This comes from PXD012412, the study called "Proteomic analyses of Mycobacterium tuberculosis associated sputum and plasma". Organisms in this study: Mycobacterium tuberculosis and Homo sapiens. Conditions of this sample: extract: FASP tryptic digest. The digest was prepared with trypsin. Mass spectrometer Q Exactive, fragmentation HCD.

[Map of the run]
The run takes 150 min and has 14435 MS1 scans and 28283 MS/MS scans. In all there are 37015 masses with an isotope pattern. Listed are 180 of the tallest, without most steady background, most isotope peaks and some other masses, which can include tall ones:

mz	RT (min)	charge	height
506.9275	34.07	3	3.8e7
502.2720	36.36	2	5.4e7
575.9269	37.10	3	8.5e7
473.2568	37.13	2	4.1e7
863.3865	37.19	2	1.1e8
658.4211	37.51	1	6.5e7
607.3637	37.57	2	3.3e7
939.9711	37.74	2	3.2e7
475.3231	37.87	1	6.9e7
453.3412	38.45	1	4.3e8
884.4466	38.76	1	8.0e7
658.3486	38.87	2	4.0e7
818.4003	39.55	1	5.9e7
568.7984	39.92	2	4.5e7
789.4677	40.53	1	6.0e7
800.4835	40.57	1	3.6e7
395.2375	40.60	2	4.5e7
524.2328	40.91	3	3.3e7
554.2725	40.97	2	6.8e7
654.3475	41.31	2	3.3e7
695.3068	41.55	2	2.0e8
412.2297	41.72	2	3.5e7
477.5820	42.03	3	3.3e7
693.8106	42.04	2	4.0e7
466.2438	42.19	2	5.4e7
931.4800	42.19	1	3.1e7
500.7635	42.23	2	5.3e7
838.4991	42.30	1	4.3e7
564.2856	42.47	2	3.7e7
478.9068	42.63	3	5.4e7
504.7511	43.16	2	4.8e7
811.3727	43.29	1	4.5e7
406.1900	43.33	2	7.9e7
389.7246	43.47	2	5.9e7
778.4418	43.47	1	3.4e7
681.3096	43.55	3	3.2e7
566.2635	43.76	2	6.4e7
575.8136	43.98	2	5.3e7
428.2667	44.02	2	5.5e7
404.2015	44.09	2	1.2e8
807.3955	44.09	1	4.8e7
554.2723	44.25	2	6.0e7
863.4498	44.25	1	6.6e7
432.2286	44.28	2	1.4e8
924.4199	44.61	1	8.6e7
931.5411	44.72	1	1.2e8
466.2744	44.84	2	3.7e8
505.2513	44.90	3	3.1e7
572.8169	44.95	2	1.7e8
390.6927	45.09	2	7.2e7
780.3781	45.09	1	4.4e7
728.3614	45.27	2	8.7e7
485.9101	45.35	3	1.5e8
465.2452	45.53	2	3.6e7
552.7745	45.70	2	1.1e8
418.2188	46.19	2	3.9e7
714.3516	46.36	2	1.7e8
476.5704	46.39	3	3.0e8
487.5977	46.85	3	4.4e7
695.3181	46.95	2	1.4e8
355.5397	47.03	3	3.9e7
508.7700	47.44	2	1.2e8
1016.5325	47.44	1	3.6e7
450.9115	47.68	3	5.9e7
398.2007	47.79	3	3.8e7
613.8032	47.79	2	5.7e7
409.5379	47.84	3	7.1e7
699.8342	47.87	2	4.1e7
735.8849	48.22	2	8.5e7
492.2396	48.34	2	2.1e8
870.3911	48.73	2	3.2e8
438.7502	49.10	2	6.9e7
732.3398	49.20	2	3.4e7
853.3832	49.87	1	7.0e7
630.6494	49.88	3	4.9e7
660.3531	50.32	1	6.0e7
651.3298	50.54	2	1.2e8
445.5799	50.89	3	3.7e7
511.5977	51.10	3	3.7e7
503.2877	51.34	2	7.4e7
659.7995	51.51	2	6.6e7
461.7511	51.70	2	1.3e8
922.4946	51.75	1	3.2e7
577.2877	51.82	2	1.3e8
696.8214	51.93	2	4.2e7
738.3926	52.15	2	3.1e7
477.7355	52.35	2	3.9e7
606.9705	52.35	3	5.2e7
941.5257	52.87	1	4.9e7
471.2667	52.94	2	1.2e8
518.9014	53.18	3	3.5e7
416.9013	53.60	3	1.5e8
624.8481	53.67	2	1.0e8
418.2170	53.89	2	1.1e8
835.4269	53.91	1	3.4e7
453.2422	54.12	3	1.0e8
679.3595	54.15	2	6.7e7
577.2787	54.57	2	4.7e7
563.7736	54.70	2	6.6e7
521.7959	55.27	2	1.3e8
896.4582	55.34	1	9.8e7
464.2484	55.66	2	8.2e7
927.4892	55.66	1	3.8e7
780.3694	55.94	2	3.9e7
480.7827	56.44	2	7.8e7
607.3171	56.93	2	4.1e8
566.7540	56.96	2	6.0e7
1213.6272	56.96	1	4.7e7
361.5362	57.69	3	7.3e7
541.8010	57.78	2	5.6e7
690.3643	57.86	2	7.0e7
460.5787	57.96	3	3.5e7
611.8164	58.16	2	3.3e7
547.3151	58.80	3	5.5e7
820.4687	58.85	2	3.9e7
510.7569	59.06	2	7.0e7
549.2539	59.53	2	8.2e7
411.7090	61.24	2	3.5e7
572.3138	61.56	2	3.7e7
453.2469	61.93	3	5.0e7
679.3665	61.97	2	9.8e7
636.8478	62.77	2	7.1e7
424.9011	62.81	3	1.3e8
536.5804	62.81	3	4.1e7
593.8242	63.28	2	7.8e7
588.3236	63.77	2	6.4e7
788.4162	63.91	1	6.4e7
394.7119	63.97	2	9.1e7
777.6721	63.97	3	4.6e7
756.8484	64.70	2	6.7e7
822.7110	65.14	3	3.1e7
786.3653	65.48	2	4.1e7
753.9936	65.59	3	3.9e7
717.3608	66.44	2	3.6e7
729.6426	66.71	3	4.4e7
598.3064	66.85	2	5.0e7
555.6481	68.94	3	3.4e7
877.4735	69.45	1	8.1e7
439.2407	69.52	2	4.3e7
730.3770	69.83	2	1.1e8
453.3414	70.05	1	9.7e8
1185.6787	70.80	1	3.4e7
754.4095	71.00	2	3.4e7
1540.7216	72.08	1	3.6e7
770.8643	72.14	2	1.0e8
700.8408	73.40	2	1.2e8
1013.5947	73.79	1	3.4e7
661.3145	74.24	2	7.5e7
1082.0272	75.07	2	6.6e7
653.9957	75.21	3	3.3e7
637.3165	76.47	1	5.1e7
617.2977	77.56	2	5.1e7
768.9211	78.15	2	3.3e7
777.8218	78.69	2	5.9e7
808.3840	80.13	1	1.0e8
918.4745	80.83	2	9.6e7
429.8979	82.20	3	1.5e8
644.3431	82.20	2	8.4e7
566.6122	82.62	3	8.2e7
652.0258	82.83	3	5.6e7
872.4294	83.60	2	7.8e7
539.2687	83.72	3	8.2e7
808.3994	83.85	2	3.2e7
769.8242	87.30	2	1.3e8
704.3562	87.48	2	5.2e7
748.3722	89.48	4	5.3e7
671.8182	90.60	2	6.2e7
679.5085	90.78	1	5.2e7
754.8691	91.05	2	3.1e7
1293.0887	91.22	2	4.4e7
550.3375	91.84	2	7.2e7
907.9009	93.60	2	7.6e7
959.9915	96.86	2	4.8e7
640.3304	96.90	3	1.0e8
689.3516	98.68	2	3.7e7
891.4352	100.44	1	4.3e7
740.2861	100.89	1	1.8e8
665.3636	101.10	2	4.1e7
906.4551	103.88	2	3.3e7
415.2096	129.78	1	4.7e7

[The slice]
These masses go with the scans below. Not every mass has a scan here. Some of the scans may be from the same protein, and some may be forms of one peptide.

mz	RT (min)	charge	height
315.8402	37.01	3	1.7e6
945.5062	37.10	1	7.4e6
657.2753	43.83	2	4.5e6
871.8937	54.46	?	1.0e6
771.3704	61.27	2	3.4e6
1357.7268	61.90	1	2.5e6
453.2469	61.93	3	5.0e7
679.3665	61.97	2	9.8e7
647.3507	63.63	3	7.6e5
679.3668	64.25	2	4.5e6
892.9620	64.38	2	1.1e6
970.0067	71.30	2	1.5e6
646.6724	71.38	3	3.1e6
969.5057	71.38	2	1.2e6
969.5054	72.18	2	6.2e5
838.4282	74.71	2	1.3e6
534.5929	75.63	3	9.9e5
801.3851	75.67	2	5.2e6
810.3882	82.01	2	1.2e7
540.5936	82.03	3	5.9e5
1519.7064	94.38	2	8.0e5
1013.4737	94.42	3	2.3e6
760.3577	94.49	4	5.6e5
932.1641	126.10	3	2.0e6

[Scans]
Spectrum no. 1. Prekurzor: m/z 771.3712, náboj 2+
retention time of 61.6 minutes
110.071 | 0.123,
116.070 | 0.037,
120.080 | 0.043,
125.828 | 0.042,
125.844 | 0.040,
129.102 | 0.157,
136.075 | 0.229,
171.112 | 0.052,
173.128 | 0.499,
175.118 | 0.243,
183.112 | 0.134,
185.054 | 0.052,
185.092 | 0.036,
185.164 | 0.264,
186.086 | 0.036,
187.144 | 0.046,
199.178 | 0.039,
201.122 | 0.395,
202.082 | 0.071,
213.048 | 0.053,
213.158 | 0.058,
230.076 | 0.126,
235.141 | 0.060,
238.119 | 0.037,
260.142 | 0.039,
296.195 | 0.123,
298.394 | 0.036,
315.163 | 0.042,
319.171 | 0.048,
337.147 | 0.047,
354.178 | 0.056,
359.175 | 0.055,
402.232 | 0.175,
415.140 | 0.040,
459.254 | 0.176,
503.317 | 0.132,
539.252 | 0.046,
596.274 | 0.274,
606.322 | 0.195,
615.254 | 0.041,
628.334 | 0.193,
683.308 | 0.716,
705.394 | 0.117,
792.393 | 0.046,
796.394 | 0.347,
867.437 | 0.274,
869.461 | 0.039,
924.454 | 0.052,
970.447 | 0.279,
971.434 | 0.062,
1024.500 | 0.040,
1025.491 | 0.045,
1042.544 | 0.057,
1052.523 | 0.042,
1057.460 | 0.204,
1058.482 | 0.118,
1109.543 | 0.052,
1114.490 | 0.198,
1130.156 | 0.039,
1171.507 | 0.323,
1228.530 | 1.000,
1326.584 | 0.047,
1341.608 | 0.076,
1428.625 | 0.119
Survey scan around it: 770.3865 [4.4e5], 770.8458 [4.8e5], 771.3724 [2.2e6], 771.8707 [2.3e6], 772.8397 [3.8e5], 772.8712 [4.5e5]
Best match: ISIGGGSCAISGGYGSR - 0.99
From: Keratin, type II cytoskeletal 6A (KRT6A, P02538) (or a close relative), a common contaminant
Fragment annotation:
* 136.075 = immonium Y
* 171.112 = int(IG)
* 173.128 = a(2)
* 175.118 = y(1)
* 183.112 = b(2)-H2O
* 201.122 = b(2)
* 202.082 = int(GGS)
* 296.195 = b(3)-H2O
* 315.163 = int(SIGG)
* 319.171 = y(3)
* 539.252 = y(5)
* 596.274 = y(6)
* 683.308 = y(7)
* 796.394 = y(8)
* 867.437 = y(9)
* 970.447 = y(10)
* 1057.460 = y(11)
* 1114.490 = y(12)
* 1171.507 = y(13)
* 1228.530 = y(14)
* 1341.608 = y(15)
* 1428.625 = y(16)

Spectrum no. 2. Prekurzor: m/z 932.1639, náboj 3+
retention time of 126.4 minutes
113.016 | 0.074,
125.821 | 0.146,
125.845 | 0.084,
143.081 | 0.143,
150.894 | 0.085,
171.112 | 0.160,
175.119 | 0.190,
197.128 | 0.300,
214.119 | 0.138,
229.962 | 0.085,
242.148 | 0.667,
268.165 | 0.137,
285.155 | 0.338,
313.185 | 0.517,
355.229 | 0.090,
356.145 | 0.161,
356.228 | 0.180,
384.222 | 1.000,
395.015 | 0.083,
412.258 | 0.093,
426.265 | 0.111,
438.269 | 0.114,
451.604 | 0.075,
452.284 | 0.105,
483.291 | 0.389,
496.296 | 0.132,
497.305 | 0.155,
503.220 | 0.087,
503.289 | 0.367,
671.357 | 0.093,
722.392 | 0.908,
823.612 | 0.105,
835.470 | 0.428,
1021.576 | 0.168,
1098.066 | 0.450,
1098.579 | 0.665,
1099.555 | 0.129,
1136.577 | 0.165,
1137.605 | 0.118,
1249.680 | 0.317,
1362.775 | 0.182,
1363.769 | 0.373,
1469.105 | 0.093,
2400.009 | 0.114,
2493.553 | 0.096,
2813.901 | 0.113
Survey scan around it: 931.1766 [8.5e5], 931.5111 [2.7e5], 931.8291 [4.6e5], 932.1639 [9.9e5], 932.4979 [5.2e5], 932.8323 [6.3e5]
Best match: no reliable match

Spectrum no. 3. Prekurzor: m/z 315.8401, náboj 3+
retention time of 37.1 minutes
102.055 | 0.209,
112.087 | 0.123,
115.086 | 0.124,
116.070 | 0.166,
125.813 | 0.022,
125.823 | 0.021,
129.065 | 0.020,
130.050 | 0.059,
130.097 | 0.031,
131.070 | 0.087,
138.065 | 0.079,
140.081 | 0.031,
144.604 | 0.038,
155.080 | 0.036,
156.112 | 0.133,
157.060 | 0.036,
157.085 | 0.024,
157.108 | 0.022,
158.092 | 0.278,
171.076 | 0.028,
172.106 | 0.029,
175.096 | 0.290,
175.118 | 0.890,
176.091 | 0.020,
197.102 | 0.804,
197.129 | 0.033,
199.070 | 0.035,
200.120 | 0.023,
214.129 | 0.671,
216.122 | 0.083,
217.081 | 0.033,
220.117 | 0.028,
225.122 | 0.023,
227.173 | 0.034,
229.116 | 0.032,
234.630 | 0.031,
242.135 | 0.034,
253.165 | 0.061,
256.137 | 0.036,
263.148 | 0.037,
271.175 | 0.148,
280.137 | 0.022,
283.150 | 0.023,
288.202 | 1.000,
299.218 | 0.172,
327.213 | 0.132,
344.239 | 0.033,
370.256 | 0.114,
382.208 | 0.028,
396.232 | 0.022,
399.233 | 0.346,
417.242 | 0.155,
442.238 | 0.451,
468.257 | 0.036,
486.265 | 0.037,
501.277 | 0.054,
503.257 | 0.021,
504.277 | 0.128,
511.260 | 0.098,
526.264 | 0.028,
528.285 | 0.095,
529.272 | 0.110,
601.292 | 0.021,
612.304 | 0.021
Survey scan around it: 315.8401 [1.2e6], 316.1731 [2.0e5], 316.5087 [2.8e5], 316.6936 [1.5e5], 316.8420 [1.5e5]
Best match: GRLDSELR - 0.99
From: Keratin, type II cytoskeletal 6A (KRT6A, P02538) (or a close relative), a common contaminant
Fragment annotation:
* 102.055 = immonium E
* 112.087 = immonium R-NH3
* 144.604 = y(2)²⁺
* 157.108 = y(1)-H2O
* 158.092 = y(1)-NH3
* 175.118 = y(1)
* 197.102 = b(2)-NH3
* 199.070 = int(SE-H2O)
* 200.120 = y(3)-H2O²⁺
* 214.129 = b(2)
* 217.081 = int(SE)
* 229.116 = int(LD)
* 271.175 = y(2)-NH3
* 288.202 = y(2)
* 299.218 = a(3)
* 327.213 = b(3)
* 399.233 = y(3)-H2O
* 417.242 = y(3)
* 442.238 = b(4)
* 486.265 = y(4)-H2O
* 501.277 = a(5)
* 504.277 = y(4)
* 511.260 = b(5)-H2O
* 529.272 = b(5)
* 601.292 = y(5)-H2O

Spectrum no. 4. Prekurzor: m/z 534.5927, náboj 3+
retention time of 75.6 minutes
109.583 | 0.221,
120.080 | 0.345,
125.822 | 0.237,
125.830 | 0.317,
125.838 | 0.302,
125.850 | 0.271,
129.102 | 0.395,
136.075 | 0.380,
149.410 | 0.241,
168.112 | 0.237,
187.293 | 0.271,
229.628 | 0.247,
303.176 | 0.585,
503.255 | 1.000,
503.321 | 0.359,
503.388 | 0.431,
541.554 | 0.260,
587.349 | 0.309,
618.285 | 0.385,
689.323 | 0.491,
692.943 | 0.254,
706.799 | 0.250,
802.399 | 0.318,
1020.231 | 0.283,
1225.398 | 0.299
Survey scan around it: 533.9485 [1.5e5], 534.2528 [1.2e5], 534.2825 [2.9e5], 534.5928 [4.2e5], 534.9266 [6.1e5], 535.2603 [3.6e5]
Best match: QCANLQAAIADAEQR - 0.90
From: Keratin, type II cytoskeletal 6A (KRT6A, P02538) (or a close relative), a common contaminant
Fragment annotation:
* 303.176 = y(2)
* 503.255 = y(4)
* 618.285 = y(5)
* 689.323 = y(6)
* 802.399 = y(7)

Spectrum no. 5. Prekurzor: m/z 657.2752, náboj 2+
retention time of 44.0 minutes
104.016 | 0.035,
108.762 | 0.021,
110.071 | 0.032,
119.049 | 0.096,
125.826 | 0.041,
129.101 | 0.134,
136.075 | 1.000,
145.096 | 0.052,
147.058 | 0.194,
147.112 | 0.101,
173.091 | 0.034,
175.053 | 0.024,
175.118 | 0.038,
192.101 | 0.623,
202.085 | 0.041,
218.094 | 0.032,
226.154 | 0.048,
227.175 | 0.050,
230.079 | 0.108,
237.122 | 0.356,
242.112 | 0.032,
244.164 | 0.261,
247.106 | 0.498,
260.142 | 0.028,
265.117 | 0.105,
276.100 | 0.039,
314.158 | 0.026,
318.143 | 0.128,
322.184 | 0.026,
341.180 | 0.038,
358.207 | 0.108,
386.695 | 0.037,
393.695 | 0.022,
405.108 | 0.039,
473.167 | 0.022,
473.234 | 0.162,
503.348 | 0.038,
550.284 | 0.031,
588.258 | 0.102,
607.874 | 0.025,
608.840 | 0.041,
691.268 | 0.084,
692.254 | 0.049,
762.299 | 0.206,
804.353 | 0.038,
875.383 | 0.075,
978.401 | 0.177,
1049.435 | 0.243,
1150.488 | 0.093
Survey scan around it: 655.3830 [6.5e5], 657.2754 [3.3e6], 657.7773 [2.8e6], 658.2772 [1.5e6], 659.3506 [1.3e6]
Best match: YTACLC[+71.0371]DDNPK - 0.70
From: Prolactin-inducible protein (PIP, P12273), if the peptide is right
Fragment annotation:
* 129.101 = y(1)-H2O
* 136.075 = immonium Y
* 145.096 = int(TA-CO)
* 147.058 = int(AC-CO)
* 147.112 = y(1)
* 173.091 = int(TA)
* 175.053 = int(AC)
* 226.154 = y(2)-H2O
* 237.122 = a(2)
* 244.164 = y(2)
* 247.106 = b(2)-H2O
* 265.117 = b(2)
* 276.100 = int(TAC)
* 318.143 = b(3)-H2O
* 341.180 = y(3)-NH3
* 358.207 = y(3)
* 405.108 = int(C[+71.0371]DD)
* 473.234 = y(4)
* 588.258 = y(5)
* 762.299 = y(6)
* 875.383 = y(7)
* 978.401 = y(8)
* 1049.435 = y(9)
* 1150.488 = y(10)

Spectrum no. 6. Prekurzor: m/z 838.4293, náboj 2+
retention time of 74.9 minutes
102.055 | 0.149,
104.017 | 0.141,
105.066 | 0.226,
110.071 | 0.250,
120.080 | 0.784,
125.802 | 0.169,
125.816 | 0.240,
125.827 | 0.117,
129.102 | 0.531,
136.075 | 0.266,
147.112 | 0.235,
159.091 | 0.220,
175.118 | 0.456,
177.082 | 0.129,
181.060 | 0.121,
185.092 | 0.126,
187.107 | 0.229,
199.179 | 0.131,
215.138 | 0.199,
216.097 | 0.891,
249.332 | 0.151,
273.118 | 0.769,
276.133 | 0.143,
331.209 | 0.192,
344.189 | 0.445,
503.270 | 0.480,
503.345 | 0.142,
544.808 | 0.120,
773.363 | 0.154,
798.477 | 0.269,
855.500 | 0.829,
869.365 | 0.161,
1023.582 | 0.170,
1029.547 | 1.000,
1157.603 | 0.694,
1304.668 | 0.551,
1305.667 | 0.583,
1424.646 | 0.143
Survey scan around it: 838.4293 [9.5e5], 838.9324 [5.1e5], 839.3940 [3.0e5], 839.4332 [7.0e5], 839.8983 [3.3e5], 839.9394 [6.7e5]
Best match: SQGVFQC[+71.0371]GPASVIGVR - 0.90
From: Protein-glutamine gamma-glutamyltransferase E (TGM3, Q08188)
Fragment annotation:
* 120.080 = immonium F
* 175.118 = y(1)
* 187.107 = int(SV)
* 216.097 = b(2)
* 273.118 = b(3)
* 276.133 = int(FQ)
* 331.209 = y(3)
* 798.477 = y(8)
* 855.500 = y(9)
* 1029.547 = y(10)
* 1157.603 = y(11)
* 1304.668 = y(12)
* 1305.667 = y(12) iso1

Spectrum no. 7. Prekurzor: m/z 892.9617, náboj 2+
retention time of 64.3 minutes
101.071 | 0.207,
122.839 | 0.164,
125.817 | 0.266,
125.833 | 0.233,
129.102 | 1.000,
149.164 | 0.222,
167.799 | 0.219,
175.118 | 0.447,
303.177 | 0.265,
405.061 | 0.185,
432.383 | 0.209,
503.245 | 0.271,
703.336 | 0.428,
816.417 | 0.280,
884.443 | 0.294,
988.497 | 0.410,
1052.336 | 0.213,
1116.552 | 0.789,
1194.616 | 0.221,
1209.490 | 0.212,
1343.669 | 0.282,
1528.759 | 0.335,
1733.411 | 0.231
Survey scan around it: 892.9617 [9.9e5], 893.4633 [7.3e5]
Best match: KQNANLQTAIAEAEQR - 0.99
From: Keratin, type II cytoskeletal 2 oral (KRT76, Q01546) (or a close relative), a common contaminant
Fragment annotation:
* 101.071 = immonium Q
* 175.118 = y(1)
* 303.177 = y(2)
* 503.245 = y(4)
* 703.336 = y(6)
* 816.417 = y(7)
* 884.443 = precursor-NH3²⁺
* 988.497 = y(9)
* 1116.552 = y(10)
* 1343.669 = y(12)
* 1528.759 = y(14)

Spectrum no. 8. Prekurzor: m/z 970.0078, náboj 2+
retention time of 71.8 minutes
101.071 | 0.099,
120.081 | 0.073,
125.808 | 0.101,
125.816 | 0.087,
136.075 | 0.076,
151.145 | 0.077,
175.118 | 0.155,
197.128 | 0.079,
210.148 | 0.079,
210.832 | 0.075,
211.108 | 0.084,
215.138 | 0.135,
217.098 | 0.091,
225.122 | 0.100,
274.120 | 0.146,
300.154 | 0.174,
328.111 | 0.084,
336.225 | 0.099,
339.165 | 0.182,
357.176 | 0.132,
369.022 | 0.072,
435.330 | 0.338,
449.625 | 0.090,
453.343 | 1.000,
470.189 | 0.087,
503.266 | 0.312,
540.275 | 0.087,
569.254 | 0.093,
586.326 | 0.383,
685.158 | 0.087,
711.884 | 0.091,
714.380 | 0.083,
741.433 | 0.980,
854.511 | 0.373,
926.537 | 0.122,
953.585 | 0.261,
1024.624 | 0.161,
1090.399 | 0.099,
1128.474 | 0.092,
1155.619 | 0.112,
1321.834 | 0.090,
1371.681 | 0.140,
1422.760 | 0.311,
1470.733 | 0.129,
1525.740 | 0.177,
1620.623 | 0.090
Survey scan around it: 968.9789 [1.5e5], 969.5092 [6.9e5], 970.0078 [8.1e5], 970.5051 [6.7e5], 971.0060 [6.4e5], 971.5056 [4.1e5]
Best match: ELGICPDDAAVIPIKNNR selected as M+1 - 0.90
From: Prolactin-inducible protein (PIP, P12273)
Fragment annotation:
* 175.118 = y(1)
* 215.138 = a(2)
* 225.122 = b(2)-H2O
* 274.120 = int(GIC)
* 300.154 = b(3)
* 328.111 = int(PDD)
* 357.176 = int(DAAV)
* 470.189 = int(PDDAA)
* 569.254 = int(PDDAAV)
* 711.884 = y(13)²⁺
* 741.433 = y(6)
* 854.511 = y(7)
* 953.585 = y(8)
* 1024.624 = y(9)
* 1422.760 = y(13)

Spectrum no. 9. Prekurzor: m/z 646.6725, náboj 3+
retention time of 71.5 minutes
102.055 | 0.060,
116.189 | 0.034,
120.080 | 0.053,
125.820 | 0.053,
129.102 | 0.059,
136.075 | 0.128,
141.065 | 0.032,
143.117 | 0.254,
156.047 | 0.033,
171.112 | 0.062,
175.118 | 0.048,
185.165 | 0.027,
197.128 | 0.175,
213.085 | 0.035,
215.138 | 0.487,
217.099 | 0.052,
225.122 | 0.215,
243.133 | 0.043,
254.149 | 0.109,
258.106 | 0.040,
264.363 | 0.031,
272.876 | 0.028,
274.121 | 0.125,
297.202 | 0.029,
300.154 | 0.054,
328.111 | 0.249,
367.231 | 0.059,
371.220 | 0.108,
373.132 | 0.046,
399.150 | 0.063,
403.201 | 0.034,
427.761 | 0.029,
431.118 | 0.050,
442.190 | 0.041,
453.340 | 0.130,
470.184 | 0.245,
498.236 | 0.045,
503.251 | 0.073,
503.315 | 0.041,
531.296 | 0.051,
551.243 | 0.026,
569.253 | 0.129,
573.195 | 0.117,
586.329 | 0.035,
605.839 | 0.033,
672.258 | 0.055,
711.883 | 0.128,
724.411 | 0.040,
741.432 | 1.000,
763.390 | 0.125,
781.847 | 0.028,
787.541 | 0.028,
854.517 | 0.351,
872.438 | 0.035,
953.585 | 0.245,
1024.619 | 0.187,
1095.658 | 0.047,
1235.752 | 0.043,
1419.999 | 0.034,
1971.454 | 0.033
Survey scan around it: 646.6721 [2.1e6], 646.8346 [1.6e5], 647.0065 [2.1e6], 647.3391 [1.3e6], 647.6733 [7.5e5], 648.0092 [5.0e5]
Best match: ELGICPDDAAVIPIKNNR - 0.99
From: Prolactin-inducible protein (PIP, P12273)
Fragment annotation:
* 102.055 = a(1)
* 143.117 = int(LG-CO)
* 171.112 = int(LG)
* 175.118 = y(1)
* 213.085 = int(PD)
* 215.138 = a(2)
* 217.099 = int(IC)
* 225.122 = b(2)-H2O
* 243.133 = b(2)
* 258.106 = int(DAA)
* 274.121 = int(GIC)
* 300.154 = b(3)
* 328.111 = int(PDD)
* 371.220 = y(6)²⁺
* 373.132 = int(DDAA)
* 399.150 = int(PDDA)
* 403.201 = y(3)
* 427.761 = y(7)²⁺
* 431.118 = int(CPDD)
* 470.184 = int(PDDAA)
* 498.236 = b(5)-H2O
* 531.296 = y(4)
* 569.253 = int(PDDAAV)
* 605.839 = y(11)²⁺
* 711.883 = y(13)²⁺
* 724.411 = y(6)-NH3
* 741.432 = y(6)
* 763.390 = y(14)²⁺
* 854.517 = y(7)
* 953.585 = y(8)
* 1024.619 = y(9)
* 1095.658 = y(10)

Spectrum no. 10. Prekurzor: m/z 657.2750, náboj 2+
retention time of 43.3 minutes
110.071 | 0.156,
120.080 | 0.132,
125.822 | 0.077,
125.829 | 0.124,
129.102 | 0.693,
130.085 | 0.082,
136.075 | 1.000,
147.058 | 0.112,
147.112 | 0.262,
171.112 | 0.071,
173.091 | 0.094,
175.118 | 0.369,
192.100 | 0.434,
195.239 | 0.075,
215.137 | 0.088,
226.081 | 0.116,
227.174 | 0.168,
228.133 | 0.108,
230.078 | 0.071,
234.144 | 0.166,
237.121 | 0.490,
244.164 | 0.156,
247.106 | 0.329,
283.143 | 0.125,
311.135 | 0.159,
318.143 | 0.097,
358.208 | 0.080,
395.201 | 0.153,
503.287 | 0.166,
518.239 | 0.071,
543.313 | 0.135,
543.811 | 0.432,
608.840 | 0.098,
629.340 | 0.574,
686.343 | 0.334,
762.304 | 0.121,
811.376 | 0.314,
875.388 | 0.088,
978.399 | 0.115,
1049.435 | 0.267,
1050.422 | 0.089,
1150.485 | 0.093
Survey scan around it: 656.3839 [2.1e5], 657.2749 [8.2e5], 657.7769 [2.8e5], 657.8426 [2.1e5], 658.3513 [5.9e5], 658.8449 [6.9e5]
Best match: YTACLC[+71.0371]DDNPK - 0.70
From: Prolactin-inducible protein (PIP, P12273), if the peptide is right
Fragment annotation:
* 129.102 = y(1)-H2O
* 130.085 = y(1)-NH3
* 136.075 = immonium Y
* 147.112 = y(1)
* 237.121 = a(2)
* 244.164 = y(2)
* 247.106 = b(2)-H2O
* 318.143 = b(3)-H2O
* 358.208 = y(3)
* 762.304 = y(6)
* 875.388 = y(7)
* 978.399 = y(8)
* 1049.435 = y(9)
* 1150.485 = y(10)

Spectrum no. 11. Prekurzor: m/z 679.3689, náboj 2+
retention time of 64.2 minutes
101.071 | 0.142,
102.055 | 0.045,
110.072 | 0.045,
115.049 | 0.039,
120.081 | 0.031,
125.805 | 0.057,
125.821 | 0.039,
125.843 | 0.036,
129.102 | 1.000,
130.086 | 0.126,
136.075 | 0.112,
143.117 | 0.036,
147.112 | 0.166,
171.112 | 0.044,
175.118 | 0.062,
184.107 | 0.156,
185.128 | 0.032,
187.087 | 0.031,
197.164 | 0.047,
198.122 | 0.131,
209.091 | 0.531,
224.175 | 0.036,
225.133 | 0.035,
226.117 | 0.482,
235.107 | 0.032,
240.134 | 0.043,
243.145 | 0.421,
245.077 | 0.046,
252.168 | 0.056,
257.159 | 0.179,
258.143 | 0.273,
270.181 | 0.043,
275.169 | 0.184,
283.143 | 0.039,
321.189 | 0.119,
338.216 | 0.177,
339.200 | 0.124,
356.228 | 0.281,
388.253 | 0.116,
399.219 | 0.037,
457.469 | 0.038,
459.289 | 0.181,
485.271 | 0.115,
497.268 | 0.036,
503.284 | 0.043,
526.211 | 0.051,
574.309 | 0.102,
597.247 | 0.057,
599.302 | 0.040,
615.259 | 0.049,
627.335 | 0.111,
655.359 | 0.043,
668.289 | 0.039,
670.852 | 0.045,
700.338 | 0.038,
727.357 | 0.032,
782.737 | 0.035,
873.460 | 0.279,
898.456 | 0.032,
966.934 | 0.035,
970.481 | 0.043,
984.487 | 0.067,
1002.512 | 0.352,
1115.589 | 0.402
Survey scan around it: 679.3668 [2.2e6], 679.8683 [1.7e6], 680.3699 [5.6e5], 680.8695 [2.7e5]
Best match: NKLEGLEDALQK - 0.99
From: Keratin, type II cytoskeletal 6A (KRT6A, P02538) (or a close relative), a common contaminant
Fragment annotation:
* 101.071 = immonium Q
* 102.055 = immonium E
* 129.102 = y(1)-H2O
* 130.086 = y(1)-NH3
* 143.117 = int(GL-CO)
* 147.112 = y(1)
* 171.112 = int(GL)
* 185.128 = int(AL)
* 225.133 = b(2)-H2O
* 226.117 = b(2)-NH3
* 243.145 = b(2)
* 245.077 = int(ED)
* 257.159 = y(2)-H2O
* 258.143 = y(2)-NH3
* 275.169 = y(2)
* 338.216 = b(3)-H2O
* 339.200 = b(3)-NH3
* 356.228 = b(3)
* 388.253 = y(3)
* 459.289 = y(4)
* 485.271 = b(4)
* 574.309 = y(5)
* 670.852 = precursor-NH3²⁺
* 873.460 = y(8)
* 970.481 = b(9)
* 984.487 = y(9)-H2O
* 1002.512 = y(9)
* 1115.589 = y(10)

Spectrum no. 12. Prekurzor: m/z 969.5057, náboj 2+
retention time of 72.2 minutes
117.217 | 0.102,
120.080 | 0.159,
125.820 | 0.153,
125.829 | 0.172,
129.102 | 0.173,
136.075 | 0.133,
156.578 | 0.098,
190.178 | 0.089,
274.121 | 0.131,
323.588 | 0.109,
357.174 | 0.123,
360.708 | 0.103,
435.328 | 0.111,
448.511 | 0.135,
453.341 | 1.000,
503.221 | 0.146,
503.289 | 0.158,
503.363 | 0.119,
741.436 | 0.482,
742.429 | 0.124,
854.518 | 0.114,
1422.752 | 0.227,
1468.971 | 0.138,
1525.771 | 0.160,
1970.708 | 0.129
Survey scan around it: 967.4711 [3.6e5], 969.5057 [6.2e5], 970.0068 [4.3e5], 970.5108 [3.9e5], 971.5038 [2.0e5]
Best match: ELGICPDDAAVIPIKNNR - 0.60
From: Prolactin-inducible protein (PIP, P12273), if the peptide is right
Fragment annotation:
* 274.121 = int(GIC)
* 741.436 = y(6)
* 854.518 = y(7)
* 1422.752 = y(13)
* 1525.771 = y(14)

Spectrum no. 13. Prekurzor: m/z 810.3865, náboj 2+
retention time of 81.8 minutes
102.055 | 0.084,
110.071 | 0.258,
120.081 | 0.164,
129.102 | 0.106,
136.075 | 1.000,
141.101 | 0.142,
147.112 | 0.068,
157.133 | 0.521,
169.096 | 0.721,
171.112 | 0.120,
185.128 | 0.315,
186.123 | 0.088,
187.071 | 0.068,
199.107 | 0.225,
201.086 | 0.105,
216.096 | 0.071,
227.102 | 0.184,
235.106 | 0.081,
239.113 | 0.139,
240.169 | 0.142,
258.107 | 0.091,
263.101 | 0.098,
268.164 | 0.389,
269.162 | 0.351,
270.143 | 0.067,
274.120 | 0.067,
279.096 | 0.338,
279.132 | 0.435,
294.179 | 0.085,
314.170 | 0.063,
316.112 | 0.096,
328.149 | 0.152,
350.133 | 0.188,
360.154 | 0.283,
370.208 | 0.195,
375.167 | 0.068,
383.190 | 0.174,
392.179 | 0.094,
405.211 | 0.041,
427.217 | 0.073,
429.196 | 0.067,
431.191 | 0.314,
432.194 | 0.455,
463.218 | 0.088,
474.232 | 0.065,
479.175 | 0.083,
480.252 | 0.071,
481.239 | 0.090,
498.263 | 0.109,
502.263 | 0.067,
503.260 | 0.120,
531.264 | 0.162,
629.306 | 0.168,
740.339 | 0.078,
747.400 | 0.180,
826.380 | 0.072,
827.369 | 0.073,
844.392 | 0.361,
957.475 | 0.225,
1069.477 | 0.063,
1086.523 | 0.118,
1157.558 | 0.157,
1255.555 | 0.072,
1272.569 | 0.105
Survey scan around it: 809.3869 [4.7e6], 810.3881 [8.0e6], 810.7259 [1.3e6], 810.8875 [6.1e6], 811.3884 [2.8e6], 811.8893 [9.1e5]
Best match: ALYDAELSQMQTHI - 0.99
From: Keratin, type II cytoskeletal 6A (KRT6A, P02538) (or a close relative), a common contaminant
Fragment annotation:
* 102.055 = immonium E
* 110.071 = immonium H
* 136.075 = immonium Y
* 157.133 = a(2)
* 185.128 = b(2)
* 269.162 = y(2)
* 314.170 = int(AEL)
* 316.112 = int(DAE)
* 350.133 = int(YDA)
* 370.208 = y(3)
* 392.179 = int(LYD)
* 429.196 = int(DAEL)
* 463.218 = b(4)
* 479.175 = int(YDAE)
* 480.252 = y(4)-H2O
* 481.239 = y(4)-NH3
* 498.263 = y(4)
* 629.306 = y(5)
* 740.339 = y(6)-NH3
* 826.380 = y(7)-H2O
* 827.369 = y(7)-NH3
* 844.392 = y(7)
* 957.475 = y(8)
* 1086.523 = y(9)
* 1157.558 = y(10)
* 1255.555 = y(11)-NH3
* 1272.569 = y(11)

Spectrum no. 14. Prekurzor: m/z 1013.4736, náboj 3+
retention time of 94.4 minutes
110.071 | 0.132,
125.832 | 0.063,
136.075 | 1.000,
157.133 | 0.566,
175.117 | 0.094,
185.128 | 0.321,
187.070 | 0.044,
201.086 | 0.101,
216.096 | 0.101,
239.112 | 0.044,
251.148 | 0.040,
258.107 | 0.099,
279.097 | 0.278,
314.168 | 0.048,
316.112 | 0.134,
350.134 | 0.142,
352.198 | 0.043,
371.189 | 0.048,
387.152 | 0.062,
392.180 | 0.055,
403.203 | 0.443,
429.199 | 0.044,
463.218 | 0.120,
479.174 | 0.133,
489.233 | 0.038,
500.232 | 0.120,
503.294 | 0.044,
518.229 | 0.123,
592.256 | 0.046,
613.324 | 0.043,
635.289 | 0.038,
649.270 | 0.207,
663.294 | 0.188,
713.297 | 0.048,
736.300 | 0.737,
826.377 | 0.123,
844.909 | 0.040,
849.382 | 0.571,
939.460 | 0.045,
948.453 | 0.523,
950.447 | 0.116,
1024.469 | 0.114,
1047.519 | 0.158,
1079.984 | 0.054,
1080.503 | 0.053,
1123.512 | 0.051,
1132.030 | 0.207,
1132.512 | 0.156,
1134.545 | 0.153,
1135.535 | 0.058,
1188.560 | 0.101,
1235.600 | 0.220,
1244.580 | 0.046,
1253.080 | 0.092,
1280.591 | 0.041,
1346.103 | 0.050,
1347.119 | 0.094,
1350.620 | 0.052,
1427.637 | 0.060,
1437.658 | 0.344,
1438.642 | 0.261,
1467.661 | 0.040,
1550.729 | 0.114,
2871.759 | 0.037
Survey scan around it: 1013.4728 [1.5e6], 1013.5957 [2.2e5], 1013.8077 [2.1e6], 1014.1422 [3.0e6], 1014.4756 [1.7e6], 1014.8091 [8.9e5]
Best match: ALYDAELSQMQTHISDTSVVLSMDNNR - 0.99
From: Keratin, type II cytoskeletal 6A (KRT6A, P02538) (or a close relative), a common contaminant
Fragment annotation:
* 110.071 = immonium H
* 136.075 = immonium Y
* 157.133 = a(2)
* 175.117 = y(1)
* 185.128 = b(2)
* 187.070 = int(DA)
* 201.086 = int(AE)
* 216.096 = int(SQ)
* 239.112 = int(TH)
* 251.148 = int(HI)
* 279.097 = int(YD)
* 314.168 = int(AEL)
* 316.112 = int(DAE)
* 350.134 = int(YDA)
* 352.198 = int(THI)
* 392.180 = int(LYD)
* 403.203 = y(3)
* 463.218 = b(4)
* 479.174 = int(YDAE)
* 518.229 = y(4)
* 649.270 = y(5)
* 663.294 = b(6)
* 736.300 = y(6)
* 844.909 = b(15)²⁺
* 849.382 = y(7)
* 948.453 = y(8)
* 950.447 = y(17)-NH3²⁺
* 1024.469 = y(18)²⁺
* 1047.519 = y(9)
* 1079.984 = y(19)-NH3²⁺
* 1123.512 = y(20)-NH3²⁺
* 1132.030 = y(20)²⁺
* 1134.545 = y(10)
* 1188.560 = y(21)²⁺
* 1235.600 = y(11)
* 1244.580 = y(22)-NH3²⁺
* 1253.080 = y(22)²⁺
* 1346.103 = y(24)²⁺
* 1350.620 = y(12)
* 1427.637 = y(25)²⁺
* 1437.658 = y(13)
* 1550.729 = y(14)

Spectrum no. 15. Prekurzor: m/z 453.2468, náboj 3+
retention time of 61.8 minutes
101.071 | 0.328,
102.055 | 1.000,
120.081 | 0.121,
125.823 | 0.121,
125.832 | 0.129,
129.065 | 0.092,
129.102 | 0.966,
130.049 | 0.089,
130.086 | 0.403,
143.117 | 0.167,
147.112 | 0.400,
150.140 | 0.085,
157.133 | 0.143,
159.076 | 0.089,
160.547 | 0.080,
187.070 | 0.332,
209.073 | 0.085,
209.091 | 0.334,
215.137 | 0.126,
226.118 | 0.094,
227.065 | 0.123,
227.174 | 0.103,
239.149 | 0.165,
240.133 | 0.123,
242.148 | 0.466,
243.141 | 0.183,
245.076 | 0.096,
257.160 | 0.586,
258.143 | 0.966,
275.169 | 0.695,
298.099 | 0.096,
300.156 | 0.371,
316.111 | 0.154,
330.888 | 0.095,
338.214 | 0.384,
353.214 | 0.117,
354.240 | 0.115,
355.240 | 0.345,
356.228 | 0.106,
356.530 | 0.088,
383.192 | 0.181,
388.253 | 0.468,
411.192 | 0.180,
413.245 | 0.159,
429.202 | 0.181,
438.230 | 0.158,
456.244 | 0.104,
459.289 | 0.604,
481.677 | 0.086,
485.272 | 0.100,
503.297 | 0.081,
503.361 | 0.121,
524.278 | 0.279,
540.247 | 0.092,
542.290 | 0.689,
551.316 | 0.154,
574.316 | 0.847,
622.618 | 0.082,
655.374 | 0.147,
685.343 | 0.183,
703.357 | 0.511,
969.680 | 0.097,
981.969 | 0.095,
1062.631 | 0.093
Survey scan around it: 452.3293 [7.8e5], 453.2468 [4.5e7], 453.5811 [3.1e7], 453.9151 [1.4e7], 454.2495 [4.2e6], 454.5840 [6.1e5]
The same neutral mass as scan 11, in a different charge state, but 2 min earlier. Recurring here: that scan's b(2), b(3), b(4), y(1), y(2), y(3), y(4) and y(5).
Best match: NKLEGLEDALQK - 0.99
From: Keratin, type II cytoskeletal 6A (KRT6A, P02538) (or a close relative), a common contaminant
Fragment annotation:
* 101.071 = immonium Q
* 102.055 = immonium E
* 129.102 = y(1)-H2O
* 130.086 = y(1)-NH3
* 147.112 = y(1)
* 159.076 = int(EG-CO)
* 187.070 = int(EG)
* 226.118 = b(2)-NH3
* 227.065 = int(ED-H2O)
* 242.148 = int(LQ)
* 243.141 = b(2)
* 245.076 = int(ED)
* 257.160 = y(2)-H2O
* 258.143 = y(2)-NH3
* 275.169 = y(2)
* 298.099 = int(EDA-H2O)
* 300.156 = int(LEG)
* 316.111 = int(EDA)
* 338.214 = b(3)-H2O
* 356.228 = b(3)
* 388.253 = y(3)
* 459.289 = y(4)
* 485.272 = b(4)
* 524.278 = b(5)-H2O
* 542.290 = b(5)
* 574.316 = y(5)
* 655.374 = b(6)
* 685.343 = y(6)-H2O
* 703.357 = y(6)

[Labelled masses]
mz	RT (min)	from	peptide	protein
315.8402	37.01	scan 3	GRLDSELR	KRT6A (or a close relative), a contaminant
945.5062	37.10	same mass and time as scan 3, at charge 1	GRLDSELR	KRT6A (or a close relative), a contaminant
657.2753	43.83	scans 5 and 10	YTACLC[+71.0371]DDNPK (uncertain)	PIP, if the peptide is right
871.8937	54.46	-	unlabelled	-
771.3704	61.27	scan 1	ISIGGGSCAISGGYGSR	KRT6A (or a close relative), a contaminant
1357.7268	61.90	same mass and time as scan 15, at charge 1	NKLEGLEDALQK	KRT6A (or a close relative), a contaminant
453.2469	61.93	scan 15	NKLEGLEDALQK	KRT6A (or a close relative), a contaminant
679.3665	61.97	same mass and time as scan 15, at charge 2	NKLEGLEDALQK	KRT6A (or a close relative), a contaminant
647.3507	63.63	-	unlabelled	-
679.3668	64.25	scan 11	NKLEGLEDALQK	KRT6A (or a close relative), a contaminant
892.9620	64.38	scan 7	KQNANLQTAIAEAEQR	KRT76 (or a close relative), a contaminant
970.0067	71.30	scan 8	ELGICPDDAAVIPIKNNR selected as M+1	PIP
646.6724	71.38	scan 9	ELGICPDDAAVIPIKNNR	PIP
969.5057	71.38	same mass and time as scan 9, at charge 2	ELGICPDDAAVIPIKNNR	PIP
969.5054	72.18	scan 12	ELGICPDDAAVIPIKNNR (uncertain)	PIP, if the peptide is right
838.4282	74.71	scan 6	SQGVFQC[+71.0371]GPASVIGVR	TGM3
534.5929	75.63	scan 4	QCANLQAAIADAEQR	KRT6A (or a close relative), a contaminant
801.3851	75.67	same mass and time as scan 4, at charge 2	QCANLQAAIADAEQR	KRT6A (or a close relative), a contaminant
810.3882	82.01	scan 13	ALYDAELSQMQTHI	KRT6A (or a close relative), a contaminant
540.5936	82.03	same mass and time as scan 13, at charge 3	ALYDAELSQMQTHI	KRT6A (or a close relative), a contaminant
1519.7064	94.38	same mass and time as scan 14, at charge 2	ALYDAELSQMQTHISDTSVVLSMDNNR	KRT6A (or a close relative), a contaminant
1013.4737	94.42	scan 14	ALYDAELSQMQTHISDTSVVLSMDNNR	KRT6A (or a close relative), a contaminant
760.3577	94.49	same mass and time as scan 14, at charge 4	ALYDAELSQMQTHISDTSVVLSMDNNR	KRT6A (or a close relative), a contaminant
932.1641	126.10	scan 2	unlabelled	-

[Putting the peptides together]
- Scans 1, 3, 4, 11, 13, 14 and 15: 6 peptides of Keratin, type II cytoskeletal 6A (KRT6A, P02538), a common contaminant. These scans cover residues 70-86, 233-240, 300-326, 401-415 and 425-436 of its 564 residues. Each could also come from a close relative.